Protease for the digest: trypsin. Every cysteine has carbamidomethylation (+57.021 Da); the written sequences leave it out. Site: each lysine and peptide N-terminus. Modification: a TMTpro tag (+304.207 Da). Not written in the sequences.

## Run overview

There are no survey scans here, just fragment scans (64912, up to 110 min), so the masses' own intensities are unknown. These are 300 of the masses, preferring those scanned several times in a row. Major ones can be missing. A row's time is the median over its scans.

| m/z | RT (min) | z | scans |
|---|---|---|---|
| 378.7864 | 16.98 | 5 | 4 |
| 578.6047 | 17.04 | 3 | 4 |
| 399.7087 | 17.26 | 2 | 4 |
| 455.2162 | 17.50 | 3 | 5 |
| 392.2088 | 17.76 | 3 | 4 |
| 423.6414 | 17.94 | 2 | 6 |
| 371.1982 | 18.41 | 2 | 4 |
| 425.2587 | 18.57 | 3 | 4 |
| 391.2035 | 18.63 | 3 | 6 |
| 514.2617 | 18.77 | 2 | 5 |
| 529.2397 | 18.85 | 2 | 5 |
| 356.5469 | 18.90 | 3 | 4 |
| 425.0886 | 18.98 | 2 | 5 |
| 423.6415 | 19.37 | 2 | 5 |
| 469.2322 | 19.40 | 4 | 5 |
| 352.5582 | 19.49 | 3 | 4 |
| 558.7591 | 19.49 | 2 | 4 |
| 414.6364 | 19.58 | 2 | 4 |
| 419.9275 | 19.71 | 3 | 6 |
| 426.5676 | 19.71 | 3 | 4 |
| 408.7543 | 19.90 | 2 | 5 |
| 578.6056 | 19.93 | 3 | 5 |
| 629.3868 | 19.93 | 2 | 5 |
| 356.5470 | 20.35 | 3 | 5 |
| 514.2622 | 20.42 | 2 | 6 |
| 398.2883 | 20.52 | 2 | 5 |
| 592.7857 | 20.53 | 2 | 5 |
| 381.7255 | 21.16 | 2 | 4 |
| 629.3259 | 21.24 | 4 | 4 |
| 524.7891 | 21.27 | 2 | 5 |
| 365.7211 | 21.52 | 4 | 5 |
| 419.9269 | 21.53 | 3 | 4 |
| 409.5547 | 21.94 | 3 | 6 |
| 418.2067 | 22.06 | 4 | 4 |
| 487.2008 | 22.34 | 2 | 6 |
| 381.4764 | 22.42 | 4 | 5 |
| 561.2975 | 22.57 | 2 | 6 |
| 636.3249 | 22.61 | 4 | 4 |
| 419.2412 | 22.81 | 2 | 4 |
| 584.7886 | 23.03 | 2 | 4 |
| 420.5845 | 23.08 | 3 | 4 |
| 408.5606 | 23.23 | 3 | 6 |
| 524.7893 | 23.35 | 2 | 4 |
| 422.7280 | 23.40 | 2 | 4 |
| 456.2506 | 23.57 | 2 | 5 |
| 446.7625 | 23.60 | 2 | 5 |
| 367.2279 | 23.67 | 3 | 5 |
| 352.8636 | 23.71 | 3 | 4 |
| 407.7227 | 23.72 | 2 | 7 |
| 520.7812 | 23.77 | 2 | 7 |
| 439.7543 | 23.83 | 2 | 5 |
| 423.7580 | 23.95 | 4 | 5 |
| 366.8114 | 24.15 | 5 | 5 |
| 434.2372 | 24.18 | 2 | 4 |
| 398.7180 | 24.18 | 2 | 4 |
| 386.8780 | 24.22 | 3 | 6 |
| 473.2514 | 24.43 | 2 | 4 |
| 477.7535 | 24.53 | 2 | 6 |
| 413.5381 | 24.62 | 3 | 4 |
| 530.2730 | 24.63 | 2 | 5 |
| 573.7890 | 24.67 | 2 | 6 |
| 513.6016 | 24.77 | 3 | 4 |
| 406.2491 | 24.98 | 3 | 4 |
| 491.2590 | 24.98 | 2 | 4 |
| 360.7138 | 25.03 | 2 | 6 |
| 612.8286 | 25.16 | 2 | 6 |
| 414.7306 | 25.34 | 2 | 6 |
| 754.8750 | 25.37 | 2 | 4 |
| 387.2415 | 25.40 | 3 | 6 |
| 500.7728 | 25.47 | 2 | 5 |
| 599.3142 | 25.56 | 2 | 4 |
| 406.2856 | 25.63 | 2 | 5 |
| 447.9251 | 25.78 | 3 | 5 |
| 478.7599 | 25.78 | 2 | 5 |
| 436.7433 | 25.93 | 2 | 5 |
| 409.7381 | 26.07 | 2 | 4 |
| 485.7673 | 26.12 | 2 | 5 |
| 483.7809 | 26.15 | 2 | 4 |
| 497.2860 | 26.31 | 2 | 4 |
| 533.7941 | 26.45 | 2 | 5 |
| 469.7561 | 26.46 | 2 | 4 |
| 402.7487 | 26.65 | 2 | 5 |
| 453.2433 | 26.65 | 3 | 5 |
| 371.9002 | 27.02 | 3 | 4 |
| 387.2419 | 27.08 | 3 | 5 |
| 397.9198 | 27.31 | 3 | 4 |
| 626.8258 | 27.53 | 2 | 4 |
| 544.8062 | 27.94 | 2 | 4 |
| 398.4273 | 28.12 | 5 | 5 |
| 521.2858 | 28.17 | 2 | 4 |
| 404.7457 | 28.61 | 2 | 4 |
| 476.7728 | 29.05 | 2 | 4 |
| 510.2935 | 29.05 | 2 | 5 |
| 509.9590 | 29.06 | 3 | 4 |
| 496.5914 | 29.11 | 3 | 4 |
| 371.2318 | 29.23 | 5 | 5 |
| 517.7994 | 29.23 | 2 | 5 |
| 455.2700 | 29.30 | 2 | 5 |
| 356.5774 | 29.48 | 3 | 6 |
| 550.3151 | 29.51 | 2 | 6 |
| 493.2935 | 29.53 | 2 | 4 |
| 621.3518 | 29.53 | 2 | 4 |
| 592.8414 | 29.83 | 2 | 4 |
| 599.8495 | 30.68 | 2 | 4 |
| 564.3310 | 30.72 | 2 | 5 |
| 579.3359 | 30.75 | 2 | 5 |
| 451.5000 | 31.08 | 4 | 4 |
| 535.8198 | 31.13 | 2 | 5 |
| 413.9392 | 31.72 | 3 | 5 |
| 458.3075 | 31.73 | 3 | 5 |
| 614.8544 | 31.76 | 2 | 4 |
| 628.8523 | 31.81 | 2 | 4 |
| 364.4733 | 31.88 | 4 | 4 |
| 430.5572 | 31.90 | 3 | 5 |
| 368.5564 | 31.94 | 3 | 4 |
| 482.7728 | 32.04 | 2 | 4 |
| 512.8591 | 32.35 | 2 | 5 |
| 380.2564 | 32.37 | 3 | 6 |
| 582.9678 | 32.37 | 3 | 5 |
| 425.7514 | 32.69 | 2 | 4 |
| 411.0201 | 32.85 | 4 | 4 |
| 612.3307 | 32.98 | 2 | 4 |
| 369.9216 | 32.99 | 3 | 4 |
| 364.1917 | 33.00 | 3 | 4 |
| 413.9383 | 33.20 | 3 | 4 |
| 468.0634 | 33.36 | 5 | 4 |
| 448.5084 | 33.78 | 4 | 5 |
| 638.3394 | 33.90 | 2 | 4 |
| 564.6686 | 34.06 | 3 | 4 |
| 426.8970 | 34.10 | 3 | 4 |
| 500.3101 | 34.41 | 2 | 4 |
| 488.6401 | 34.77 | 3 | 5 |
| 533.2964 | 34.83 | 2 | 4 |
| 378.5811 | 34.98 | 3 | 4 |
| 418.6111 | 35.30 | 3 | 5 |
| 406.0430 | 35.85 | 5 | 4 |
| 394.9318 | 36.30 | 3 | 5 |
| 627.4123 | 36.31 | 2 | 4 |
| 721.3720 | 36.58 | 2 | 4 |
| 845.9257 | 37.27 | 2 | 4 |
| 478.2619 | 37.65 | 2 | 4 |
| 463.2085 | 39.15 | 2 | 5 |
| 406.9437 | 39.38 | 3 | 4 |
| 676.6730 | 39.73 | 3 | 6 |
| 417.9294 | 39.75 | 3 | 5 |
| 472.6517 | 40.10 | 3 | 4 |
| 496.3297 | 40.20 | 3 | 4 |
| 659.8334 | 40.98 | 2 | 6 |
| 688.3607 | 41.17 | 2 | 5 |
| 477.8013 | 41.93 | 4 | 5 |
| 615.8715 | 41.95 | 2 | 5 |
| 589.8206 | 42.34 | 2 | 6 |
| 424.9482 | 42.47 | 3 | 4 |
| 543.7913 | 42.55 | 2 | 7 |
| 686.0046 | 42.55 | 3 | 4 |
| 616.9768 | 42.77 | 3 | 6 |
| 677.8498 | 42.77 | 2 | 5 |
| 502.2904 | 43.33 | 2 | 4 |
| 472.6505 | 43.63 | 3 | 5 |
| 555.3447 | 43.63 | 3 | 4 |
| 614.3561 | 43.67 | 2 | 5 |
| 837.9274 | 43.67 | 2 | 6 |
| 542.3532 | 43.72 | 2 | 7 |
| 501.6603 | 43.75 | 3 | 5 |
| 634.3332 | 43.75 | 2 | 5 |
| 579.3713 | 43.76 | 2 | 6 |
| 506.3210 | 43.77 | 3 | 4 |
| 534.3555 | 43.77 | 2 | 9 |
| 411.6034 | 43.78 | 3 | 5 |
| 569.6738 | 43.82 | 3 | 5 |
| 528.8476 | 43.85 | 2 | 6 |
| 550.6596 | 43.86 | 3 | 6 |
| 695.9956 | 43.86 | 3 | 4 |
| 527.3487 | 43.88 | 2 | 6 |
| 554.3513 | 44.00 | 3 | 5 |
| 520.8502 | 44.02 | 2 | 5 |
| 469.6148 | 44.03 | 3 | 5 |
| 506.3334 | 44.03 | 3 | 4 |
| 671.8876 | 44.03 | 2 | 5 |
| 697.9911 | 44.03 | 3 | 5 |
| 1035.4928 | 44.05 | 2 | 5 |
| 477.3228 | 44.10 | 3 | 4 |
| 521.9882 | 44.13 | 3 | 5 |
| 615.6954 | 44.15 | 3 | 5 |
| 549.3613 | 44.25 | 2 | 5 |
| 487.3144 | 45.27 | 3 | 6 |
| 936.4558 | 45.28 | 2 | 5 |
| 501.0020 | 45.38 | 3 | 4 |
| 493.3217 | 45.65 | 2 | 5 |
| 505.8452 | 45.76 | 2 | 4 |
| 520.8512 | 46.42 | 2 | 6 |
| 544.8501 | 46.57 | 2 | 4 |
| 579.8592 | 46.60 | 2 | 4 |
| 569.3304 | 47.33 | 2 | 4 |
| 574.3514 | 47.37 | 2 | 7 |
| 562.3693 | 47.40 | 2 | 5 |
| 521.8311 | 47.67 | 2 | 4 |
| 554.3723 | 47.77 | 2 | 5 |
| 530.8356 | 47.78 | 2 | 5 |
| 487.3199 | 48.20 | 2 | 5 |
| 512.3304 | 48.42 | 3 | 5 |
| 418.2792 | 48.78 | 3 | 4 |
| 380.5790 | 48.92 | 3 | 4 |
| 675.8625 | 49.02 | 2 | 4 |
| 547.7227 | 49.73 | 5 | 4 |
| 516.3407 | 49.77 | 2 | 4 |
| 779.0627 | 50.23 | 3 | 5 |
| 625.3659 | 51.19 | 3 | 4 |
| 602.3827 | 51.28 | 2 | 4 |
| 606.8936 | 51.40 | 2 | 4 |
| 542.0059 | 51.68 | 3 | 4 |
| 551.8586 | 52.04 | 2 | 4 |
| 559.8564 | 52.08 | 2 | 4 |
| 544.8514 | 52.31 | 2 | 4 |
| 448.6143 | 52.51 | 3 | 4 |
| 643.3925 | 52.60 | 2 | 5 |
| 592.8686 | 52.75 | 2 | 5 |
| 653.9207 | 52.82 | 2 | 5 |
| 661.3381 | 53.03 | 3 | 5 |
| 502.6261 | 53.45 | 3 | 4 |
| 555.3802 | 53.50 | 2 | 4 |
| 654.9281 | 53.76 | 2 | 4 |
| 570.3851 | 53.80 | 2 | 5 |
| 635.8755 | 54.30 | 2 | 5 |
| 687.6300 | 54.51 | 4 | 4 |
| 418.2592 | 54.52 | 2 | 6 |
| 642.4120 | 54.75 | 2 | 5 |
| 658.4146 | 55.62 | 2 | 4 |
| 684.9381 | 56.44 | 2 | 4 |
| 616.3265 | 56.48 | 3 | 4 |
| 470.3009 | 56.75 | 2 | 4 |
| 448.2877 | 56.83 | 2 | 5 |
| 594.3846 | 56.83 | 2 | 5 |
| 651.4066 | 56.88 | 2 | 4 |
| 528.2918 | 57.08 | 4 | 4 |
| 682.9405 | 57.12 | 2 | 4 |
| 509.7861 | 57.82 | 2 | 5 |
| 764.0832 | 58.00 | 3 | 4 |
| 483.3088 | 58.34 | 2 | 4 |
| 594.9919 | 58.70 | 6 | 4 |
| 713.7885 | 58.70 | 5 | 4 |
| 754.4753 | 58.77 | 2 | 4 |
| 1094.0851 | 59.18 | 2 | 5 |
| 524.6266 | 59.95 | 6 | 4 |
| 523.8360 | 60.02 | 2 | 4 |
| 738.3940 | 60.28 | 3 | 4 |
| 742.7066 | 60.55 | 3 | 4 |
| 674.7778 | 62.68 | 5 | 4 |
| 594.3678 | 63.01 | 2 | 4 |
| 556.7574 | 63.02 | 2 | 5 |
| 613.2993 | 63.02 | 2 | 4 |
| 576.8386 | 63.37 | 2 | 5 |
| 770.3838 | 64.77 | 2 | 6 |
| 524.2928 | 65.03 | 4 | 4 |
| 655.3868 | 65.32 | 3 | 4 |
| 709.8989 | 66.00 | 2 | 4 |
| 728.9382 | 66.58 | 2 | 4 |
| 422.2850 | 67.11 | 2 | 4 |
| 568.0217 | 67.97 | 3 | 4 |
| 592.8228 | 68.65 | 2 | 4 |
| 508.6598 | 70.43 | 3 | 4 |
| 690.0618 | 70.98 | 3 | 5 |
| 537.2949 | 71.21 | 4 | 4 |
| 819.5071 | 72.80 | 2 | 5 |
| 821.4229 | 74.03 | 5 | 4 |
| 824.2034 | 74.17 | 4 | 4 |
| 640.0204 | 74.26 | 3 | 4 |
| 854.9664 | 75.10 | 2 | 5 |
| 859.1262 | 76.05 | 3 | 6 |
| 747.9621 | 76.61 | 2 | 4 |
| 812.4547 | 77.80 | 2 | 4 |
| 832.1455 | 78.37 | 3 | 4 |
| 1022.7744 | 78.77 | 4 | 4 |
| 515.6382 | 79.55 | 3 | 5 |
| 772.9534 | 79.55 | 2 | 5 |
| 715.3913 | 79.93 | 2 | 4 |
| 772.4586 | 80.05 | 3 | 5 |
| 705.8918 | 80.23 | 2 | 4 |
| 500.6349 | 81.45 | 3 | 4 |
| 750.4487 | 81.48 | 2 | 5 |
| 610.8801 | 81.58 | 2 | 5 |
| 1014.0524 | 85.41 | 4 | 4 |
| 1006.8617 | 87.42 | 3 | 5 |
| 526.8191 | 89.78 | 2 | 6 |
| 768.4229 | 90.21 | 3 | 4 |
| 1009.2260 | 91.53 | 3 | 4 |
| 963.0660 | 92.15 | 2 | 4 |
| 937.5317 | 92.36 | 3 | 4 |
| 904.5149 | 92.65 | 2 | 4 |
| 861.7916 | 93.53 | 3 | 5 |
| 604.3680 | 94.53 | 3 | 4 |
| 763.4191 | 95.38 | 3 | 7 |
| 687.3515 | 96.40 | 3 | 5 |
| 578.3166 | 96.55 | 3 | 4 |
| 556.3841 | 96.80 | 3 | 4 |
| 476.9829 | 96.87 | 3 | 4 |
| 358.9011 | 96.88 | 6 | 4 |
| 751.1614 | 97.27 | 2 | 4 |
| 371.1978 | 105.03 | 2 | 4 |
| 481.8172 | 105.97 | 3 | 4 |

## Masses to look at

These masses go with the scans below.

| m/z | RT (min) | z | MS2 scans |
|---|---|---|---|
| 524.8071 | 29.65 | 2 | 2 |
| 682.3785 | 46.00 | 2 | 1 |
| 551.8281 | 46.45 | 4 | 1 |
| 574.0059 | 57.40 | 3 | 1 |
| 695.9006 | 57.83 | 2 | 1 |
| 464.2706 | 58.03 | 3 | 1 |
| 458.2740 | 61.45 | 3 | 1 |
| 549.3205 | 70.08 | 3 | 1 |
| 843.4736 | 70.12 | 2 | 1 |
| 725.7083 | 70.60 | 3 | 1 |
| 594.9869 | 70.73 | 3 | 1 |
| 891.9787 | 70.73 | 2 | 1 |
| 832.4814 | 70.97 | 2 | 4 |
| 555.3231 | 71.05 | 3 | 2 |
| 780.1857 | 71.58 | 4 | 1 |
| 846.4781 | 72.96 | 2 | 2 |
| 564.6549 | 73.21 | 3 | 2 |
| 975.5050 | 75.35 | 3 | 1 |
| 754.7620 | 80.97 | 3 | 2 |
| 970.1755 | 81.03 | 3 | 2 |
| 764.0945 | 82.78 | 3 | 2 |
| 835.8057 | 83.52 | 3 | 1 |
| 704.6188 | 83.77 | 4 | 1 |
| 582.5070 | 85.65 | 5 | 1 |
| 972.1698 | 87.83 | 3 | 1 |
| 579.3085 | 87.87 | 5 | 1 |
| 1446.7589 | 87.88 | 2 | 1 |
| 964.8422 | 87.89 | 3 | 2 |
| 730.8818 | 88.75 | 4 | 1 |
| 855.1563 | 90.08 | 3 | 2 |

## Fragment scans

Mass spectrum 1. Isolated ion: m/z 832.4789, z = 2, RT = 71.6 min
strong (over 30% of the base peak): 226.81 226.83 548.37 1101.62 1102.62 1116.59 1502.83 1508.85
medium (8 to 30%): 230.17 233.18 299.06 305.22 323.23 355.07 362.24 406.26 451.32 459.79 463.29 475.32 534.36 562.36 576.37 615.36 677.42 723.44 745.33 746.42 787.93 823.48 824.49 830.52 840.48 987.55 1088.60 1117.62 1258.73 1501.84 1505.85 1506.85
Candidate sequences:
1. GLTFTYEPK - 99%
Peak identities: y1 451.32, y2 548.37, y3 677.42, y4 840.48, y6 1088.60, b1 362.24, b2 475.32, b3 576.37, b4 723.44, b5 824.49, b6 987.55, b7 1116.59, p-H2O++ 823.48, tag ion 305.22

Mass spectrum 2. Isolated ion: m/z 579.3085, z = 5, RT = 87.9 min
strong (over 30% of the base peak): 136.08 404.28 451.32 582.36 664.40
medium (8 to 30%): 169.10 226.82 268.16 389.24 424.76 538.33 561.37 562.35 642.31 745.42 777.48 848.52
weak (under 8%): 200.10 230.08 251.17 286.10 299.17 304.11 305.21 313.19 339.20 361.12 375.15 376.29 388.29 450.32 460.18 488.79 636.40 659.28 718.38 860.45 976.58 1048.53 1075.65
Candidate sequences:
1. VPYIAQVMNDAPAVASTDYMK - 99%
Peak identities: y1 451.32, y2 582.36, y3 745.42, y4 860.45, y6 1048.53, b1 404.28, b3 664.40, b4 777.48, b5 848.52, b6 976.58, b7 1075.65, a1 376.29, a3 636.40, AP internal 169.10, AQ internal 200.10, ND internal 230.08, PAV internal 268.16, STD-H2O internal 286.10, AQV internal 299.17, STD internal 304.11, IAQ internal 313.19, APAV internal 339.20, MND internal 361.12, ASTD internal 375.15, VMND internal 460.18, immonium Y 136.08, tag ion 305.21

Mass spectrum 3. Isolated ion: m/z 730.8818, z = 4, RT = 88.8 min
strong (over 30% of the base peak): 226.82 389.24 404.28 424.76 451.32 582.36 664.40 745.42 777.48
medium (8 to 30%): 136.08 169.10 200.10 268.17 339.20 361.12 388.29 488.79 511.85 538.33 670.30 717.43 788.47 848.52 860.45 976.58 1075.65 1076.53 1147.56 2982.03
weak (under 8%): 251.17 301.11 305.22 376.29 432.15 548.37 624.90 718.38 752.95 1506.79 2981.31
Against scan 2, this peptide measures about 27.99 Da heavier. The peaks in common include scan 2's b4, b5, b6, b7, y1, y2, y3 and y4. Moved by the same mass: that scan's y6 to 1076.53.
Candidate sequences:
1. VPYIAQVMNDAPAVAS(fo)TDYMK - 50%
2. VPYIAQVMNDAPAVAST(fo)DYMK - 35%
Peak identities (best match): y1 451.32, y2 582.36, y3 745.42, y4 860.45, y6 1076.53, y7 1147.56, b1 404.28, b3 664.40, b4 777.48, b5 848.52, b6 976.58, b7 1075.65, b11 1506.79, a1 376.29, AP internal 169.10, AQ internal 200.10, PAV internal 268.17, NDA internal 301.11, APAV internal 339.20, MND internal 361.12, MNDA internal 432.15, immonium Y 136.08, tag ion 305.22

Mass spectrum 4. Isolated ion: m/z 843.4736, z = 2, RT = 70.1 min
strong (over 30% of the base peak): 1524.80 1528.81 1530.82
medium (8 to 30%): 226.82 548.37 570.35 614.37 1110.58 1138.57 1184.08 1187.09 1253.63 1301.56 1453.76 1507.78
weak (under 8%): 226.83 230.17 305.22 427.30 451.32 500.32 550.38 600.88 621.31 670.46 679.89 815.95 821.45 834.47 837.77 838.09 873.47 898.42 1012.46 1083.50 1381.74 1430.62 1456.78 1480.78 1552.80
Candidate sequences: none found

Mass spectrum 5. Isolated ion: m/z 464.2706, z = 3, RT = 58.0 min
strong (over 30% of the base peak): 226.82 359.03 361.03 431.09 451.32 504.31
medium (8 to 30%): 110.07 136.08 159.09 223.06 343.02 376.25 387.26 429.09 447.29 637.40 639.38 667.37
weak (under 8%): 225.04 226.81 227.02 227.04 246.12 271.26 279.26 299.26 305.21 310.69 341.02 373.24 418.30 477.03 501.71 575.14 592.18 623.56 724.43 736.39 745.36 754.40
Candidate sequences:
1. AAGYSWK - 99%
Peak identities: y1 451.32, y2 637.40, y3 724.43, b1 376.25, b2 447.29, b3 504.31, b4 667.37, b5 754.40, y2-NH3++ 310.69, b5-H2O 736.39, a4 639.38, immonium Y 136.08, immonium W 159.09, tag ion 305.21

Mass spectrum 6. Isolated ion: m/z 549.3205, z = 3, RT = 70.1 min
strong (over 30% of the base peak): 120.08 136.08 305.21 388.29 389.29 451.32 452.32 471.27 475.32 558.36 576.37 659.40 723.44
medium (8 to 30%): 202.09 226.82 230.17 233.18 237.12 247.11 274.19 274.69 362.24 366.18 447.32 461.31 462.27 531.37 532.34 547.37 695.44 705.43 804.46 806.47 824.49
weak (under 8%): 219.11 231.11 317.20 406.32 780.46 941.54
Relative to scan 1, this peptide measures about 18.00 Da lighter. The peaks in common include scan 1's b1, b2, b3, b4, b5 and y1. Shifted by that mass: scan 1's y3 to 659.40.
Candidate sequences:
1. GLTFTYE(-h2o)PK - 85%
Peak identities: y1 451.32, y2++ 274.69, y3 659.40, b1 362.24, b2 475.32, b3 576.37, b4 723.44, b5 824.49, y4-H2O 804.46, b3-H2O 558.36, b4-H2O 705.43, b5-H2O 806.47, a2 447.32, a4 695.44, immonium F 120.08, immonium Y 136.08, tag ion 305.21

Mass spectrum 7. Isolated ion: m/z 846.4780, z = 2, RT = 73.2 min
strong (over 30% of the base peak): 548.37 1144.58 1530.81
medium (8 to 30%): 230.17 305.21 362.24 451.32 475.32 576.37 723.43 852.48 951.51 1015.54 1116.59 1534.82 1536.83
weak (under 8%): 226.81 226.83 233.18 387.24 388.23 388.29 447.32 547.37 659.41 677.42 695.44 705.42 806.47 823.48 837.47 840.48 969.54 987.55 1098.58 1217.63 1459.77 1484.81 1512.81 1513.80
Relative to scan 1, the neutral mass is about 28.00 Da heavier. The peaks in common include that scan's b1, b2, b3, b4, y1, y2, y3 and y4. Shifted by that mass: that scan's b5 to 852.48, b6 to 1015.54, b7 to 1144.58, y6 to 1116.59.
Candidate sequences:
1. GLTFT(fo)YEPK - 90%
Peak identities: y1 451.32, y2 548.37, y3 677.42, y4 840.48, y6 1116.59, y7 1217.63, b1 362.24, b2 475.32, b3 576.37, b4 723.43, b5 852.48, b6 1015.54, b7 1144.58, y3-H2O 659.41, y5-H2O 951.51, y6-H2O 1098.58, b4-H2O 705.42, a2 447.32, a4 695.44, a6 987.55, p-H2O++ 837.47, tag ion 305.21

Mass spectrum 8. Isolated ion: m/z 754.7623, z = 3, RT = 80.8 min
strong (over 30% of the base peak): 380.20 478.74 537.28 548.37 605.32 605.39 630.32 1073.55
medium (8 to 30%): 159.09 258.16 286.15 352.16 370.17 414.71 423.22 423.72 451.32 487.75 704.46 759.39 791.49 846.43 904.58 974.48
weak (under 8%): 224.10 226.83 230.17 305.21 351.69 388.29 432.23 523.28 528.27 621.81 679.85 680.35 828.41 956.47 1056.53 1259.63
Candidate sequences:
1. DANPGSQVWVLSVGPK - 99%
Peak identities: y1 451.32, y2 548.37, y3 605.39, y4 704.46, y5 791.49, y6 904.58, b3 605.32, b5 759.39, b6 846.43, b7 974.48, b8 1073.55, b9 1259.63, b6-H2O 828.41, b7-H2O 956.47, b8-NH3 1056.53, VW-CO internal 258.16, VW internal 286.15, PGSQ internal 370.17, immonium W 159.09, tag ion 305.21

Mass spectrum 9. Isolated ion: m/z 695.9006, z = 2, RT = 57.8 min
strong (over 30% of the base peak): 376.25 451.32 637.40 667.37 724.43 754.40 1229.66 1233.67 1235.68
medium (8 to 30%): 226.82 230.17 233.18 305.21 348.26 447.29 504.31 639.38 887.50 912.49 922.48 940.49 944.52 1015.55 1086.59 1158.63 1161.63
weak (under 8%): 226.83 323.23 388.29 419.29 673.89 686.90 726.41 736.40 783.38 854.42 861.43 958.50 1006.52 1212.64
The same neutral mass as scan 5, at another charge and at about the same time. Shared peaks include that scan's b1, b2, b3, b4, b5, y1, y2 and y3.
Candidate sequences:
1. AAGYSWK - 99%
Peak identities: y1 451.32, y2 637.40, y3 724.43, y4 887.50, y5 944.52, y6 1015.55, b1 376.25, b2 447.29, b3 504.31, b4 667.37, b5 754.40, b6 940.49, b5-H2O 736.40, b6-H2O 922.48, a1 348.26, a2 419.29, a4 639.38, a5 726.41, a6 912.49, p-H2O++ 686.90, tag ion 305.21

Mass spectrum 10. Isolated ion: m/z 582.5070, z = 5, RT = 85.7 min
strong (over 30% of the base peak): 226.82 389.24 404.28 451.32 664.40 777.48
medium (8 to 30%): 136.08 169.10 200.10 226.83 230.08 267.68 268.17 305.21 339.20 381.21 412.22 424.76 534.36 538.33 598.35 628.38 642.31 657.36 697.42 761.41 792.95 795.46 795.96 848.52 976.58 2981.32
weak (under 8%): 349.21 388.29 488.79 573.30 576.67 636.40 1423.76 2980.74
Relative to scan 2, this peptide measures about 15.99 Da heavier. Recurring here: that scan's b1, b3, b4, b5, b6 and y1. Moved by the same mass: that scan's y2 to 598.35, y3 to 761.41.
Candidate sequences:
1. VPYIAQVMNDAPAVASTDYM(ox)K - 90%
Peak identities: y1 451.32, y2 598.35, y3 761.41, y3++ 381.21, b1 404.28, b3 664.40, b4 777.48, b5 848.52, b6 976.58, y2-CH4SO 534.36, y3-CH4SO 697.42, y3-CH4SO++ 349.21, a3 636.40, AP internal 169.10, AQ internal 200.10, ND internal 230.08, PAV internal 268.17, APAV internal 339.20, PYIAQ internal 573.30, immonium Y 136.08, tag ion 305.21

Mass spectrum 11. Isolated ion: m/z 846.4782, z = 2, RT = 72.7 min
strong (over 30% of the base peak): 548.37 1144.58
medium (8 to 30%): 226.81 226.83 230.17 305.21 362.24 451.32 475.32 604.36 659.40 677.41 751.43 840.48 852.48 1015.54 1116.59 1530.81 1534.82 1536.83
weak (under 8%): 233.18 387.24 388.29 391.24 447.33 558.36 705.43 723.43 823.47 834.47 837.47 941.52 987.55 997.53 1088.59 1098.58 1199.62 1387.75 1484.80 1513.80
Same precursor as scan 7 and at about the same time. A modification may sit on another residue here, which would move the fragments between the two sites. Recurring here: scan 7's b2, b5, b6, b7, y1, y2, y3 and y4.
Candidate sequences:
1. GLT(fo)FTYEPK - 80%
2. GLTFT(fo)YEPK - 10%
Peak identities (best match): y1 451.32, y2 548.37, y3 677.41, y4 840.48, y5 941.52, y6 1088.59, b1 362.24, b2 475.32, b3 604.36, b4 751.43, b5 852.48, b6 1015.54, b7 1144.58, y3-H2O 659.40, y7-H2O 1199.62, b5-H2O 834.47, b6-H2O 997.53, a2 447.33, a4 723.43, a6 987.55, a7 1116.59, p-H2O++ 837.47, tag ion 305.21

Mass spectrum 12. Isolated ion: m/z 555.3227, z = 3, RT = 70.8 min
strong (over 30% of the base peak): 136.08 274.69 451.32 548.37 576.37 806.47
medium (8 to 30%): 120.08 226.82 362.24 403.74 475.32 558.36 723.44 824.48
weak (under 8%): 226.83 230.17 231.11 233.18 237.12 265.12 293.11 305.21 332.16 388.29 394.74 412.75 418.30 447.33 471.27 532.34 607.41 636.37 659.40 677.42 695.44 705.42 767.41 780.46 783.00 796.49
Same neutral mass as scan 1, at another charge. Recurring here: scan 1's b1, b2, b3, b4, b5, y1, y2 and y3.
Candidate sequences:
1. GLTFTYEPK - 99%
Peak identities: y1 451.32, y2 548.37, y2++ 274.69, y3 677.42, b1 362.24, b2 475.32, b3 576.37, b4 723.44, b5 824.48, y3-H2O 659.40, b3-H2O 558.36, b4-H2O 705.42, b5-H2O 806.47, a2 447.33, a4 695.44, a5 796.49, TY-CO internal 237.12, TY internal 265.12, YE internal 293.11, immonium F 120.08, immonium Y 136.08, tag ion 305.21

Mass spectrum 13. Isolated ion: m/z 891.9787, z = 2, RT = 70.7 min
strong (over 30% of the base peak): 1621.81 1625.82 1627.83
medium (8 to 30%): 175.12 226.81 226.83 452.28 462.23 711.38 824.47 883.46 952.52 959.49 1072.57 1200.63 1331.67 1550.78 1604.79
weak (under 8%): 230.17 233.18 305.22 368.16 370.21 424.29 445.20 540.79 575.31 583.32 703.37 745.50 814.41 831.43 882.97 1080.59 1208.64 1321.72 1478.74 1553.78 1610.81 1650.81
Candidate sequences:
1. FMQLQQQISAER - 99%
Peak identities: y1 175.12, y4 462.23, y5 575.31, y6 703.37, y7 831.43, y8 959.49, y9 1072.57, y10 1200.63, y11 1331.67, b1 452.28, b2 583.32, b3 711.38, b4 824.47, b5 952.52, b6 1080.59, b7 1208.64, b8 1321.72, y4-NH3 445.20, y7-NH3 814.41, a1 424.29, p-H2O++ 882.97, p-NH3++ 883.46, QLQ internal 370.21, tag ion 305.22

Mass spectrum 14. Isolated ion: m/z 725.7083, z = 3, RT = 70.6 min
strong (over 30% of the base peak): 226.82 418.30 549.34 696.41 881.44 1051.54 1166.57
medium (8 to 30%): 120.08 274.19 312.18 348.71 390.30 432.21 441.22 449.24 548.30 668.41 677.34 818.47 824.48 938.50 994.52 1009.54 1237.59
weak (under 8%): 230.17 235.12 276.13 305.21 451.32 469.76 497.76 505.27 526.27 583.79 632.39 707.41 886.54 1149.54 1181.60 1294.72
Candidate sequences:
1. IMFQNAN(deam)GLGFEVHHR - 99%
Peak identities: y2 312.18, y3 449.24, y5 677.34, y7 881.44, y7++ 441.22, y8 994.52, y8++ 497.76, y9 1051.54, y9++ 526.27, y10 1166.57, y10++ 583.79, y11 1237.59, b1 418.30, b2 549.34, b3 696.41, b5 938.50, b6 1009.54, b8 1181.60, y3-NH3 432.21, y10-NH3 1149.54, a1 390.30, a3 668.41, FQ internal 276.13, immonium F 120.08, tag ion 305.21

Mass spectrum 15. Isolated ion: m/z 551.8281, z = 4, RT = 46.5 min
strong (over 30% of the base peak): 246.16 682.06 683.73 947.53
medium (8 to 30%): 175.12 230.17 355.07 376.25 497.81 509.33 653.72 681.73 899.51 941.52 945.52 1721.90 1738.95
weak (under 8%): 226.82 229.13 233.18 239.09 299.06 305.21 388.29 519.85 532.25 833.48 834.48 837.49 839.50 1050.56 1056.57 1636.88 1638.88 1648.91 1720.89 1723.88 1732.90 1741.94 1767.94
Candidate sequences:
1. AAKDVKFGNDAR - 99%
Peak identities: y1 175.12, y2 246.16, y5 532.25, b1 376.25, b4++ 497.81, b6+++ 509.33, b10+++ 653.72, y2-NH3 229.13, tag ion 305.21

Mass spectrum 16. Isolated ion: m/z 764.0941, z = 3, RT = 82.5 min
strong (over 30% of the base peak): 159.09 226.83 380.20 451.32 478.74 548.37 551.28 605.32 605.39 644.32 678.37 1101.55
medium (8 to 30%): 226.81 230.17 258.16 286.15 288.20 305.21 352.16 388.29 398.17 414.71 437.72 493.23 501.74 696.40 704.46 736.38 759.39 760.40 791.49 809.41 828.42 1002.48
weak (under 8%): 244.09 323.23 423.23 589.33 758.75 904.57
Against scan 8, this peptide measures about 28.00 Da heavier. Recurring here: that scan's b3, b5, y1, y2, y3, y4, y5 and y6. Moved by the same mass: scan 8's b7 to 1002.48, b8 to 1101.55.
Candidate sequences:
1. DANPGS(fo)QVWVLSVGPK - 85%
Peak identities: y1 451.32, y2 548.37, y3 605.39, y4 704.46, y5 791.49, y6 904.57, b3 605.32, b5 759.39, b7 1002.48, b8 1101.55, S(fo)Q internal 244.09, VW-CO internal 258.16, VW internal 286.15, PGS(fo)Q internal 398.17, immonium W 159.09, tag ion 305.21

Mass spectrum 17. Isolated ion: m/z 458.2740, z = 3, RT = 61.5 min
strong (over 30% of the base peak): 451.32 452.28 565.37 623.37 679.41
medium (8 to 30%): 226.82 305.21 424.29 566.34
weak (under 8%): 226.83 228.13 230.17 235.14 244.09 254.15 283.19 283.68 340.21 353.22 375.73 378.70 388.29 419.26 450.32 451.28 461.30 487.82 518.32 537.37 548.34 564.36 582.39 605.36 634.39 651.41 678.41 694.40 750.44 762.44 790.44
Candidate sequences:
1. FLNAGDK - 99%
Peak identities: y1 451.32, y2 566.34, y2++ 283.68, y3 623.37, y4 694.40, b1 452.28, b2 565.37, b3 679.41, b4 750.44, y2-H2O 548.34, y3-H2O 605.36, b5-NH3 790.44, a1 424.29, a2 537.37, a3 651.41, LN internal 228.13, AGD internal 244.09, tag ion 305.21

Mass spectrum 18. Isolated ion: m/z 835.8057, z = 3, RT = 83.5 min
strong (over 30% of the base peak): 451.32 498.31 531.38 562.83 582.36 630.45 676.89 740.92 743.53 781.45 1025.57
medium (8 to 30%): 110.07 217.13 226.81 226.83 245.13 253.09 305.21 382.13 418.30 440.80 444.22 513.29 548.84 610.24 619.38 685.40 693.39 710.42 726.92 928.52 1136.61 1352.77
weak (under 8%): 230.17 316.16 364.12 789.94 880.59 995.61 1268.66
Candidate sequences:
1. LIVIHDEIDQPFAQMK - 99%
Peak identities: y1 451.32, y2 582.36, y3 710.42, y4 781.45, y5 928.52, y6 1025.57, y6++ 513.29, y8 1268.66, b1 418.30, b2 531.38, b3 630.45, b4 743.53, b5 880.59, b5++ 440.80, b6 995.61, b6++ 498.31, b7++ 562.83, b8++ 619.38, b9 1352.77, b9++ 676.89, b10++ 740.92, y3-NH3 693.39, y7-NH3 1136.61, PF-CO internal 217.13, PF internal 245.13, HD internal 253.09, PFA internal 316.16, HDE-H2O internal 364.12, HDE internal 382.13, QPFA internal 444.22, immonium H 110.07, tag ion 305.21

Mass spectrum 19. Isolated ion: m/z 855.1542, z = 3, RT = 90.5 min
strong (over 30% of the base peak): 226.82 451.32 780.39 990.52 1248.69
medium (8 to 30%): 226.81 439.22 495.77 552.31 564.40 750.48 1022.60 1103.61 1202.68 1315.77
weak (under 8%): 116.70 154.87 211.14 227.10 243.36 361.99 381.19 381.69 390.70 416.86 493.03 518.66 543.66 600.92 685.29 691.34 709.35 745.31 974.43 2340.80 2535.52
Candidate sequences:
1. EGMSAPLLVLPESGGAWLK - 99%
Peak identities: y1 451.32, y2 564.40, y3 750.48, y7 1022.60, y9 1248.69, b4 709.35, b5 780.39, b7 990.52, b8 1103.61, b9 1202.68, b10 1315.77, b4-H2O 691.34, PL internal 211.14, PE internal 227.10

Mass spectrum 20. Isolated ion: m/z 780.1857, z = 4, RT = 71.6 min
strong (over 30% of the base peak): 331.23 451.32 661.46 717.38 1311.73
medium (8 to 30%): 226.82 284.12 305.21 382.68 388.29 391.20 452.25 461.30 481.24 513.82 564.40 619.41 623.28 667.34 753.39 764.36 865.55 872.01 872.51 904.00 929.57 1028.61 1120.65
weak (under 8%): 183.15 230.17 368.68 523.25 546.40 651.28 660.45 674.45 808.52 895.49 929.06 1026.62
Candidate sequences:
1. M(ox)TNNPPSAQIKPGEYGFPLK - 99%
Peak identities: y1 451.32, y2 564.40, y3 661.46, y3++ 331.23, y4 808.52, y5 865.55, y6 1028.61, y9 1311.73, y10++ 872.51, y11++ 929.06, y15++ 1120.65, b1 452.25, b3 667.34, b11++ 904.00, y2-H2O 546.40, b4-CH4SO 717.38, b4-NH3 764.36, b11-NH3++ 895.49, PGE internal 284.12, PPSAQ internal 481.24, PGEYGF internal 651.28, QIK internal 674.45, PSAQIK internal 929.57, tag ion 305.21

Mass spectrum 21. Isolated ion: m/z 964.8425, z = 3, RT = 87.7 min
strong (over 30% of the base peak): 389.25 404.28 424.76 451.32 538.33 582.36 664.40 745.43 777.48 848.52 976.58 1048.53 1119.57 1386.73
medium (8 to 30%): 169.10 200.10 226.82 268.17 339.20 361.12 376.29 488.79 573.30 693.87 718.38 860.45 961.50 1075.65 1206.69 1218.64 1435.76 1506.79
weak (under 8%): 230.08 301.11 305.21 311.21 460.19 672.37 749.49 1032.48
The same neutral mass as scan 2, at another charge and at about the same time. The peaks in common include that scan's b5, b6, b7, y1, y2, y3, y4 and y6.
Candidate sequences:
1. VPYIAQVMNDAPAVASTDYMK - 99%
Peak identities: y1 451.32, y2 582.36, y3 745.43, y4 860.45, y5 961.50, y6 1048.53, y7 1119.57, y8 1218.64, y10 1386.73, y10++ 693.87, b1 404.28, b3 664.40, b4 777.48, b5 848.52, b6 976.58, b7 1075.65, b8 1206.69, b10 1435.76, b11 1506.79, a1 376.29, a4 749.49, AP internal 169.10, AQ internal 200.10, ND internal 230.08, PAV internal 268.17, NDA internal 301.11, APAV internal 339.20, MND internal 361.12, VMND internal 460.19, PYIAQ internal 573.30, PYIAQV internal 672.37, tag ion 305.21

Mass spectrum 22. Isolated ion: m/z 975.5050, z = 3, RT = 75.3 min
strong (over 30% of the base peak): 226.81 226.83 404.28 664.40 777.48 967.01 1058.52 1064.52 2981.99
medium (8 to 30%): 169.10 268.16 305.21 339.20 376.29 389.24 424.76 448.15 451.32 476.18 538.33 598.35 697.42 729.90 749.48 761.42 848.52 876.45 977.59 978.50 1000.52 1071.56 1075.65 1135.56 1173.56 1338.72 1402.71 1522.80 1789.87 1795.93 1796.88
Against scan 10, this peptide measures about 15.99 Da heavier. The peaks in common include that scan's b1, b3, b4, b5, y1, y2 and y3.
Candidate sequences:
1. VPYIAQVM(ox)NDAPAVASTDYM(ox)K - 99%
Peak identities: y1 451.32, y2 598.35, y3 761.42, y4 876.45, y6 1064.52, y7 1135.56, y10 1402.71, b1 404.28, b3 664.40, b4 777.48, b5 848.52, b7 1075.65, b11 1522.80, y3-CH4SO 697.42, y6-CH4SO 1000.52, y7-CH4SO 1071.56, y10-CH4SO 1338.72, a1 376.29, a4 749.48, AP internal 169.10, PAV internal 268.16, APAV internal 339.20, M(ox)NDA internal 448.15, VM(ox)ND internal 476.18, tag ion 305.21

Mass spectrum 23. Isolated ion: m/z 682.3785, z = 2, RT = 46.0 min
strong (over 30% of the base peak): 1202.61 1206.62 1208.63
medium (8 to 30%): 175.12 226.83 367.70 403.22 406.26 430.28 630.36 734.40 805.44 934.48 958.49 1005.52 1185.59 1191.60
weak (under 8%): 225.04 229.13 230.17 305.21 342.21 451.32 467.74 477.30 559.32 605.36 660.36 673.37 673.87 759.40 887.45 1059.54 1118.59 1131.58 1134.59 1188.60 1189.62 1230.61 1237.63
Candidate sequences:
1. TAQEAEALAR - 99%
Peak identities: y1 175.12, y4 430.28, y5 559.32, y6 630.36, y7 759.40, y8 887.45, y9 958.49, b1 406.26, b2 477.30, b3 605.36, b4 734.40, b5 805.44, b6 934.48, b7 1005.52, b8 1118.59, y2-NH3 229.13, y3-NH3 342.21, p-H2O++ 673.37, p-NH3++ 673.87, tag ion 305.21

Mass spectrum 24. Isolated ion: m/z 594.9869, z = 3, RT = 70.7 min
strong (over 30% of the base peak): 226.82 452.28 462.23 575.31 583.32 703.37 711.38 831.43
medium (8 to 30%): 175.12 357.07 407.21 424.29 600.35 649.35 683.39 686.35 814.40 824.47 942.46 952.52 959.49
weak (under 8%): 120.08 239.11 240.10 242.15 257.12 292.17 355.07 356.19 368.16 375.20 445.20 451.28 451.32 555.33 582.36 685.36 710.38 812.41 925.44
Same neutral mass as scan 13, in a different charge state and at about the same time. Recurring here: scan 13's b4, b5, y1, y4, y5, y6, y7 and y8.
Candidate sequences:
1. FMQLQQQISAER - 99%
Peak identities: y1 175.12, y3 375.20, y4 462.23, y5 575.31, y6 703.37, y7 831.43, y8 959.49, b1 452.28, b2 583.32, b3 711.38, b4 824.47, b5 952.52, y4-NH3 445.20, y6-H2O 685.36, y6-NH3 686.35, y7-NH3 814.40, y7-H2O++ 407.21, y8-NH3 942.46, a1 424.29, a2 555.33, a3 683.39, QL internal 242.15, QQ internal 257.12, immonium F 120.08

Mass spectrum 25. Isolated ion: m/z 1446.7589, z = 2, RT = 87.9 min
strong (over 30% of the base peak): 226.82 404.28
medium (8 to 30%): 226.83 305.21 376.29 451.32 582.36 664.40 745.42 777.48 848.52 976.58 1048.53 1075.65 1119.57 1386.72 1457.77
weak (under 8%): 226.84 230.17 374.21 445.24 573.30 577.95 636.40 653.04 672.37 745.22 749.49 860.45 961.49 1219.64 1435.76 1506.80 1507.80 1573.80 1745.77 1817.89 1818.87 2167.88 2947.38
The same neutral mass as scan 21, at another charge and at about the same time. The peaks in common include that scan's y1, y2, y3, y4, y5, y6, y7 and y10.
Candidate sequences:
1. VPYIAQVMNDAPAVASTDYMK - 99%
Peak identities: y1 451.32, y2 582.36, y3 745.42, y4 860.45, y5 961.49, y6 1048.53, y7 1119.57, y10 1386.72, y11 1457.77, b1 404.28, b3 664.40, b4 777.48, b5 848.52, b6 976.58, b7 1075.65, b10 1435.76, b11 1506.80, a1 376.29, a3 636.40, a4 749.49, PYI internal 374.21, PYIA internal 445.24, PYIAQ internal 573.30, PYIAQV internal 672.37, tag ion 305.21, b11 isotope 1507.80

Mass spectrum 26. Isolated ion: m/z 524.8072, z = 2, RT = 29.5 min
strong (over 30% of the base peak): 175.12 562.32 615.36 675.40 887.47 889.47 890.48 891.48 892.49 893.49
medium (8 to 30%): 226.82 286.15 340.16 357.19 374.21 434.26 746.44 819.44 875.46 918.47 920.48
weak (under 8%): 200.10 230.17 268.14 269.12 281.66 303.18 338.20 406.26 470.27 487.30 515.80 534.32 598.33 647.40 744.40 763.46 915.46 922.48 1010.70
Candidate sequences:
1. EGALAQR - 30%
2. EGALQAR - 5%
3. EGAIQAR - 5%
Peak identities (best match): y1 175.12, y2 303.18, y3 374.21, y4 487.30, y6 615.36, b1 434.26, b3 562.32, b4 675.40, b5 746.44, y2-NH3 286.15, y3-NH3 357.19, y4-NH3 470.27, y6-NH3 598.33, a1 406.26, a3 534.32, a4 647.40, p-H2O++ 515.80

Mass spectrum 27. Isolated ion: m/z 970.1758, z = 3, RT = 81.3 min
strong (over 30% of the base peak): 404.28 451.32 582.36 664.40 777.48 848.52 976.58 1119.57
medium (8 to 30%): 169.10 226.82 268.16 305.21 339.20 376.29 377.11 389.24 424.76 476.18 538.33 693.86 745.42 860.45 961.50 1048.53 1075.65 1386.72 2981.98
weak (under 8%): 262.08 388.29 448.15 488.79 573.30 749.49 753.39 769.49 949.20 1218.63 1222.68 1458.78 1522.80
Same neutral mass as scan 10, at another charge, but 4 min earlier. A modification may sit on another residue here, which would move the fragments between the two sites. The peaks in common include scan 10's b1, b3, b4, b5, b6 and y1.
Candidate sequences:
1. VPYIAQVM(ox)NDAPAVASTDYMK - 99%
Peak identities: y1 451.32, y2 582.36, y3 745.42, y4 860.45, y5 961.50, y6 1048.53, y7 1119.57, y8 1218.63, y10 1386.72, y10++ 693.86, b1 404.28, b3 664.40, b4 777.48, b5 848.52, b6 976.58, b7 1075.65, b8 1222.68, b11 1522.80, a1 376.29, a4 749.49, AP internal 169.10, M(ox)N internal 262.08, PAV internal 268.16, APAV internal 339.20, M(ox)ND internal 377.11, M(ox)NDA internal 448.15, VM(ox)ND internal 476.18, PYIAQ internal 573.30, tag ion 305.21

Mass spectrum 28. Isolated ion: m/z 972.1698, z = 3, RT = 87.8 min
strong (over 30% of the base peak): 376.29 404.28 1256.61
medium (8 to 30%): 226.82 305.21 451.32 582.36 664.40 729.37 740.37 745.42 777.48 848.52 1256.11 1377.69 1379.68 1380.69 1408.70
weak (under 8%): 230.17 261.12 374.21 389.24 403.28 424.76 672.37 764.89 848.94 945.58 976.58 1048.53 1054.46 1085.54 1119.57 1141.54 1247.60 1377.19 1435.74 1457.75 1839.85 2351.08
Candidate sequences: unknown

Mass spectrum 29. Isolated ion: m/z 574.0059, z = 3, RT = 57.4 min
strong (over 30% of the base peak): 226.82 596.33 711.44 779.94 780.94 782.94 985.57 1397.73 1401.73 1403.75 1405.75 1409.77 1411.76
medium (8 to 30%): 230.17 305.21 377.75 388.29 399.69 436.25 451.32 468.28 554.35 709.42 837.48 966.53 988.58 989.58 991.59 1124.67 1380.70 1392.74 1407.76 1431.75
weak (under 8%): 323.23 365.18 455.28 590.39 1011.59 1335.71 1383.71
Candidate sequences:
1. YQLQEFKR - 90%
Peak identities: y3++ 377.75, y5 1011.59, y6 1124.67, b1 468.28, b2 596.33, b3 709.42, b4 837.48, y2-NH3 590.39, tag ion 305.21

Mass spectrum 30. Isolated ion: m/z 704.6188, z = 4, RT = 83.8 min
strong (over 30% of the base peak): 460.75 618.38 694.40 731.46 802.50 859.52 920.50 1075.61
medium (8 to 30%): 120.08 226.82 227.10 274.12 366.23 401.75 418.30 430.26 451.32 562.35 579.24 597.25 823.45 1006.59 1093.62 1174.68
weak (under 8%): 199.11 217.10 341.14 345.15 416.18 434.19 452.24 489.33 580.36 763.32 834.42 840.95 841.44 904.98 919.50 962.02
Candidate sequences:
1. ELAALGFSQDNLSRMEEDILTR picked at isotope +3 - 45%
2. ELALAGFSQDNLSRMEEDILTR picked at isotope +3 - 15%
Peak identities (best match): b3 618.38, b5 802.50, b6 859.52, b7 1006.59, b8 1093.62, b8-H2O 1075.61, immonium F 120.08

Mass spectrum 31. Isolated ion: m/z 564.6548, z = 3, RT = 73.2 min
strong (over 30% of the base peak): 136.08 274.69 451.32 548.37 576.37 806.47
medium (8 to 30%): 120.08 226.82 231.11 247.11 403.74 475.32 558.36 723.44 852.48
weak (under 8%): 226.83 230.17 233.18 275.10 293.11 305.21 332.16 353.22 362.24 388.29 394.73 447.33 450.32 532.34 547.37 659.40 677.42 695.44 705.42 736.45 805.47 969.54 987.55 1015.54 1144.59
Same neutral mass as scan 7, at another charge and at about the same time. Recurring here: scan 7's b3, b4, b5, b6, b7, y1, y2 and y3.
Candidate sequences:
1. GLTFT(fo)YEPK - 90%
Peak identities: y1 451.32, y2 548.37, y2++ 274.69, y3 677.42, b1 362.24, b2 475.32, b3 576.37, b4 723.44, b5 852.48, b6 1015.54, b7 1144.59, y3-H2O 659.40, b3-H2O 558.36, b4-H2O 705.42, a2 447.33, a4 695.44, a6 987.55, T(fo)Y-H2O internal 275.10, T(fo)Y internal 293.11, immonium F 120.08, immonium Y 136.08, tag ion 305.21

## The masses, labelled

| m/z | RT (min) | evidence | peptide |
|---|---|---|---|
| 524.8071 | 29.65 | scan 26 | EGALAQR (only a guess) |
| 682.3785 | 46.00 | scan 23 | TAQEAEALAR |
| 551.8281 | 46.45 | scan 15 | AAKDVKFGNDAR |
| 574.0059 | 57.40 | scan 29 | YQLQEFKR |
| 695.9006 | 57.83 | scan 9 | AAGYSWK |
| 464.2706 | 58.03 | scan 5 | AAGYSWK |
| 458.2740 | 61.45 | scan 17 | FLNAGDK |
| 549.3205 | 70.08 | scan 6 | GLTFTYE(-h2o)PK |
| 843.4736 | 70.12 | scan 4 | unknown |
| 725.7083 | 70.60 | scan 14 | IMFQNAN(deam)GLGFEVHHR |
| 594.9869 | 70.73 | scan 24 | FMQLQQQISAER |
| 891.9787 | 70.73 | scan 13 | FMQLQQQISAER |
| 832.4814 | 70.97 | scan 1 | GLTFTYEPK |
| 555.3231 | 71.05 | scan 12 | GLTFTYEPK |
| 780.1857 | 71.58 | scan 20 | M(ox)TNNPPSAQIKPGEYGFPLK |
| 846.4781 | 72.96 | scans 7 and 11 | GLTFT(fo)YEPK |
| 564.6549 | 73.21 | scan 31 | GLTFT(fo)YEPK |
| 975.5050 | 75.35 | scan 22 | VPYIAQVM(ox)NDAPAVASTDYM(ox)K |
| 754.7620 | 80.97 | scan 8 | DANPGSQVWVLSVGPK |
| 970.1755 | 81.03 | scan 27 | VPYIAQVM(ox)NDAPAVASTDYMK |
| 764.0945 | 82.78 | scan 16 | DANPGS(fo)QVWVLSVGPK |
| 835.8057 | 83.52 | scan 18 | LIVIHDEIDQPFAQMK |
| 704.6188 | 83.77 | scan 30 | ELAALGFSQDNLSRMEEDILTR picked at isotope +3 (only a guess) |
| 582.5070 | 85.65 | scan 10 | VPYIAQVMNDAPAVASTDYM(ox)K |
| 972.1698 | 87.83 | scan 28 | unknown |
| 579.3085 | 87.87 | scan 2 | VPYIAQVMNDAPAVASTDYMK |
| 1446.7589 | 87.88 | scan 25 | VPYIAQVMNDAPAVASTDYMK |
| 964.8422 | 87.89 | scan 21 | VPYIAQVMNDAPAVASTDYMK |
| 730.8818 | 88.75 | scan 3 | VPYIAQVMNDAPAVAS(fo)TDYMK (site uncertain) |
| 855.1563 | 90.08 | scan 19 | EGMSAPLLVLPESGGAWLK |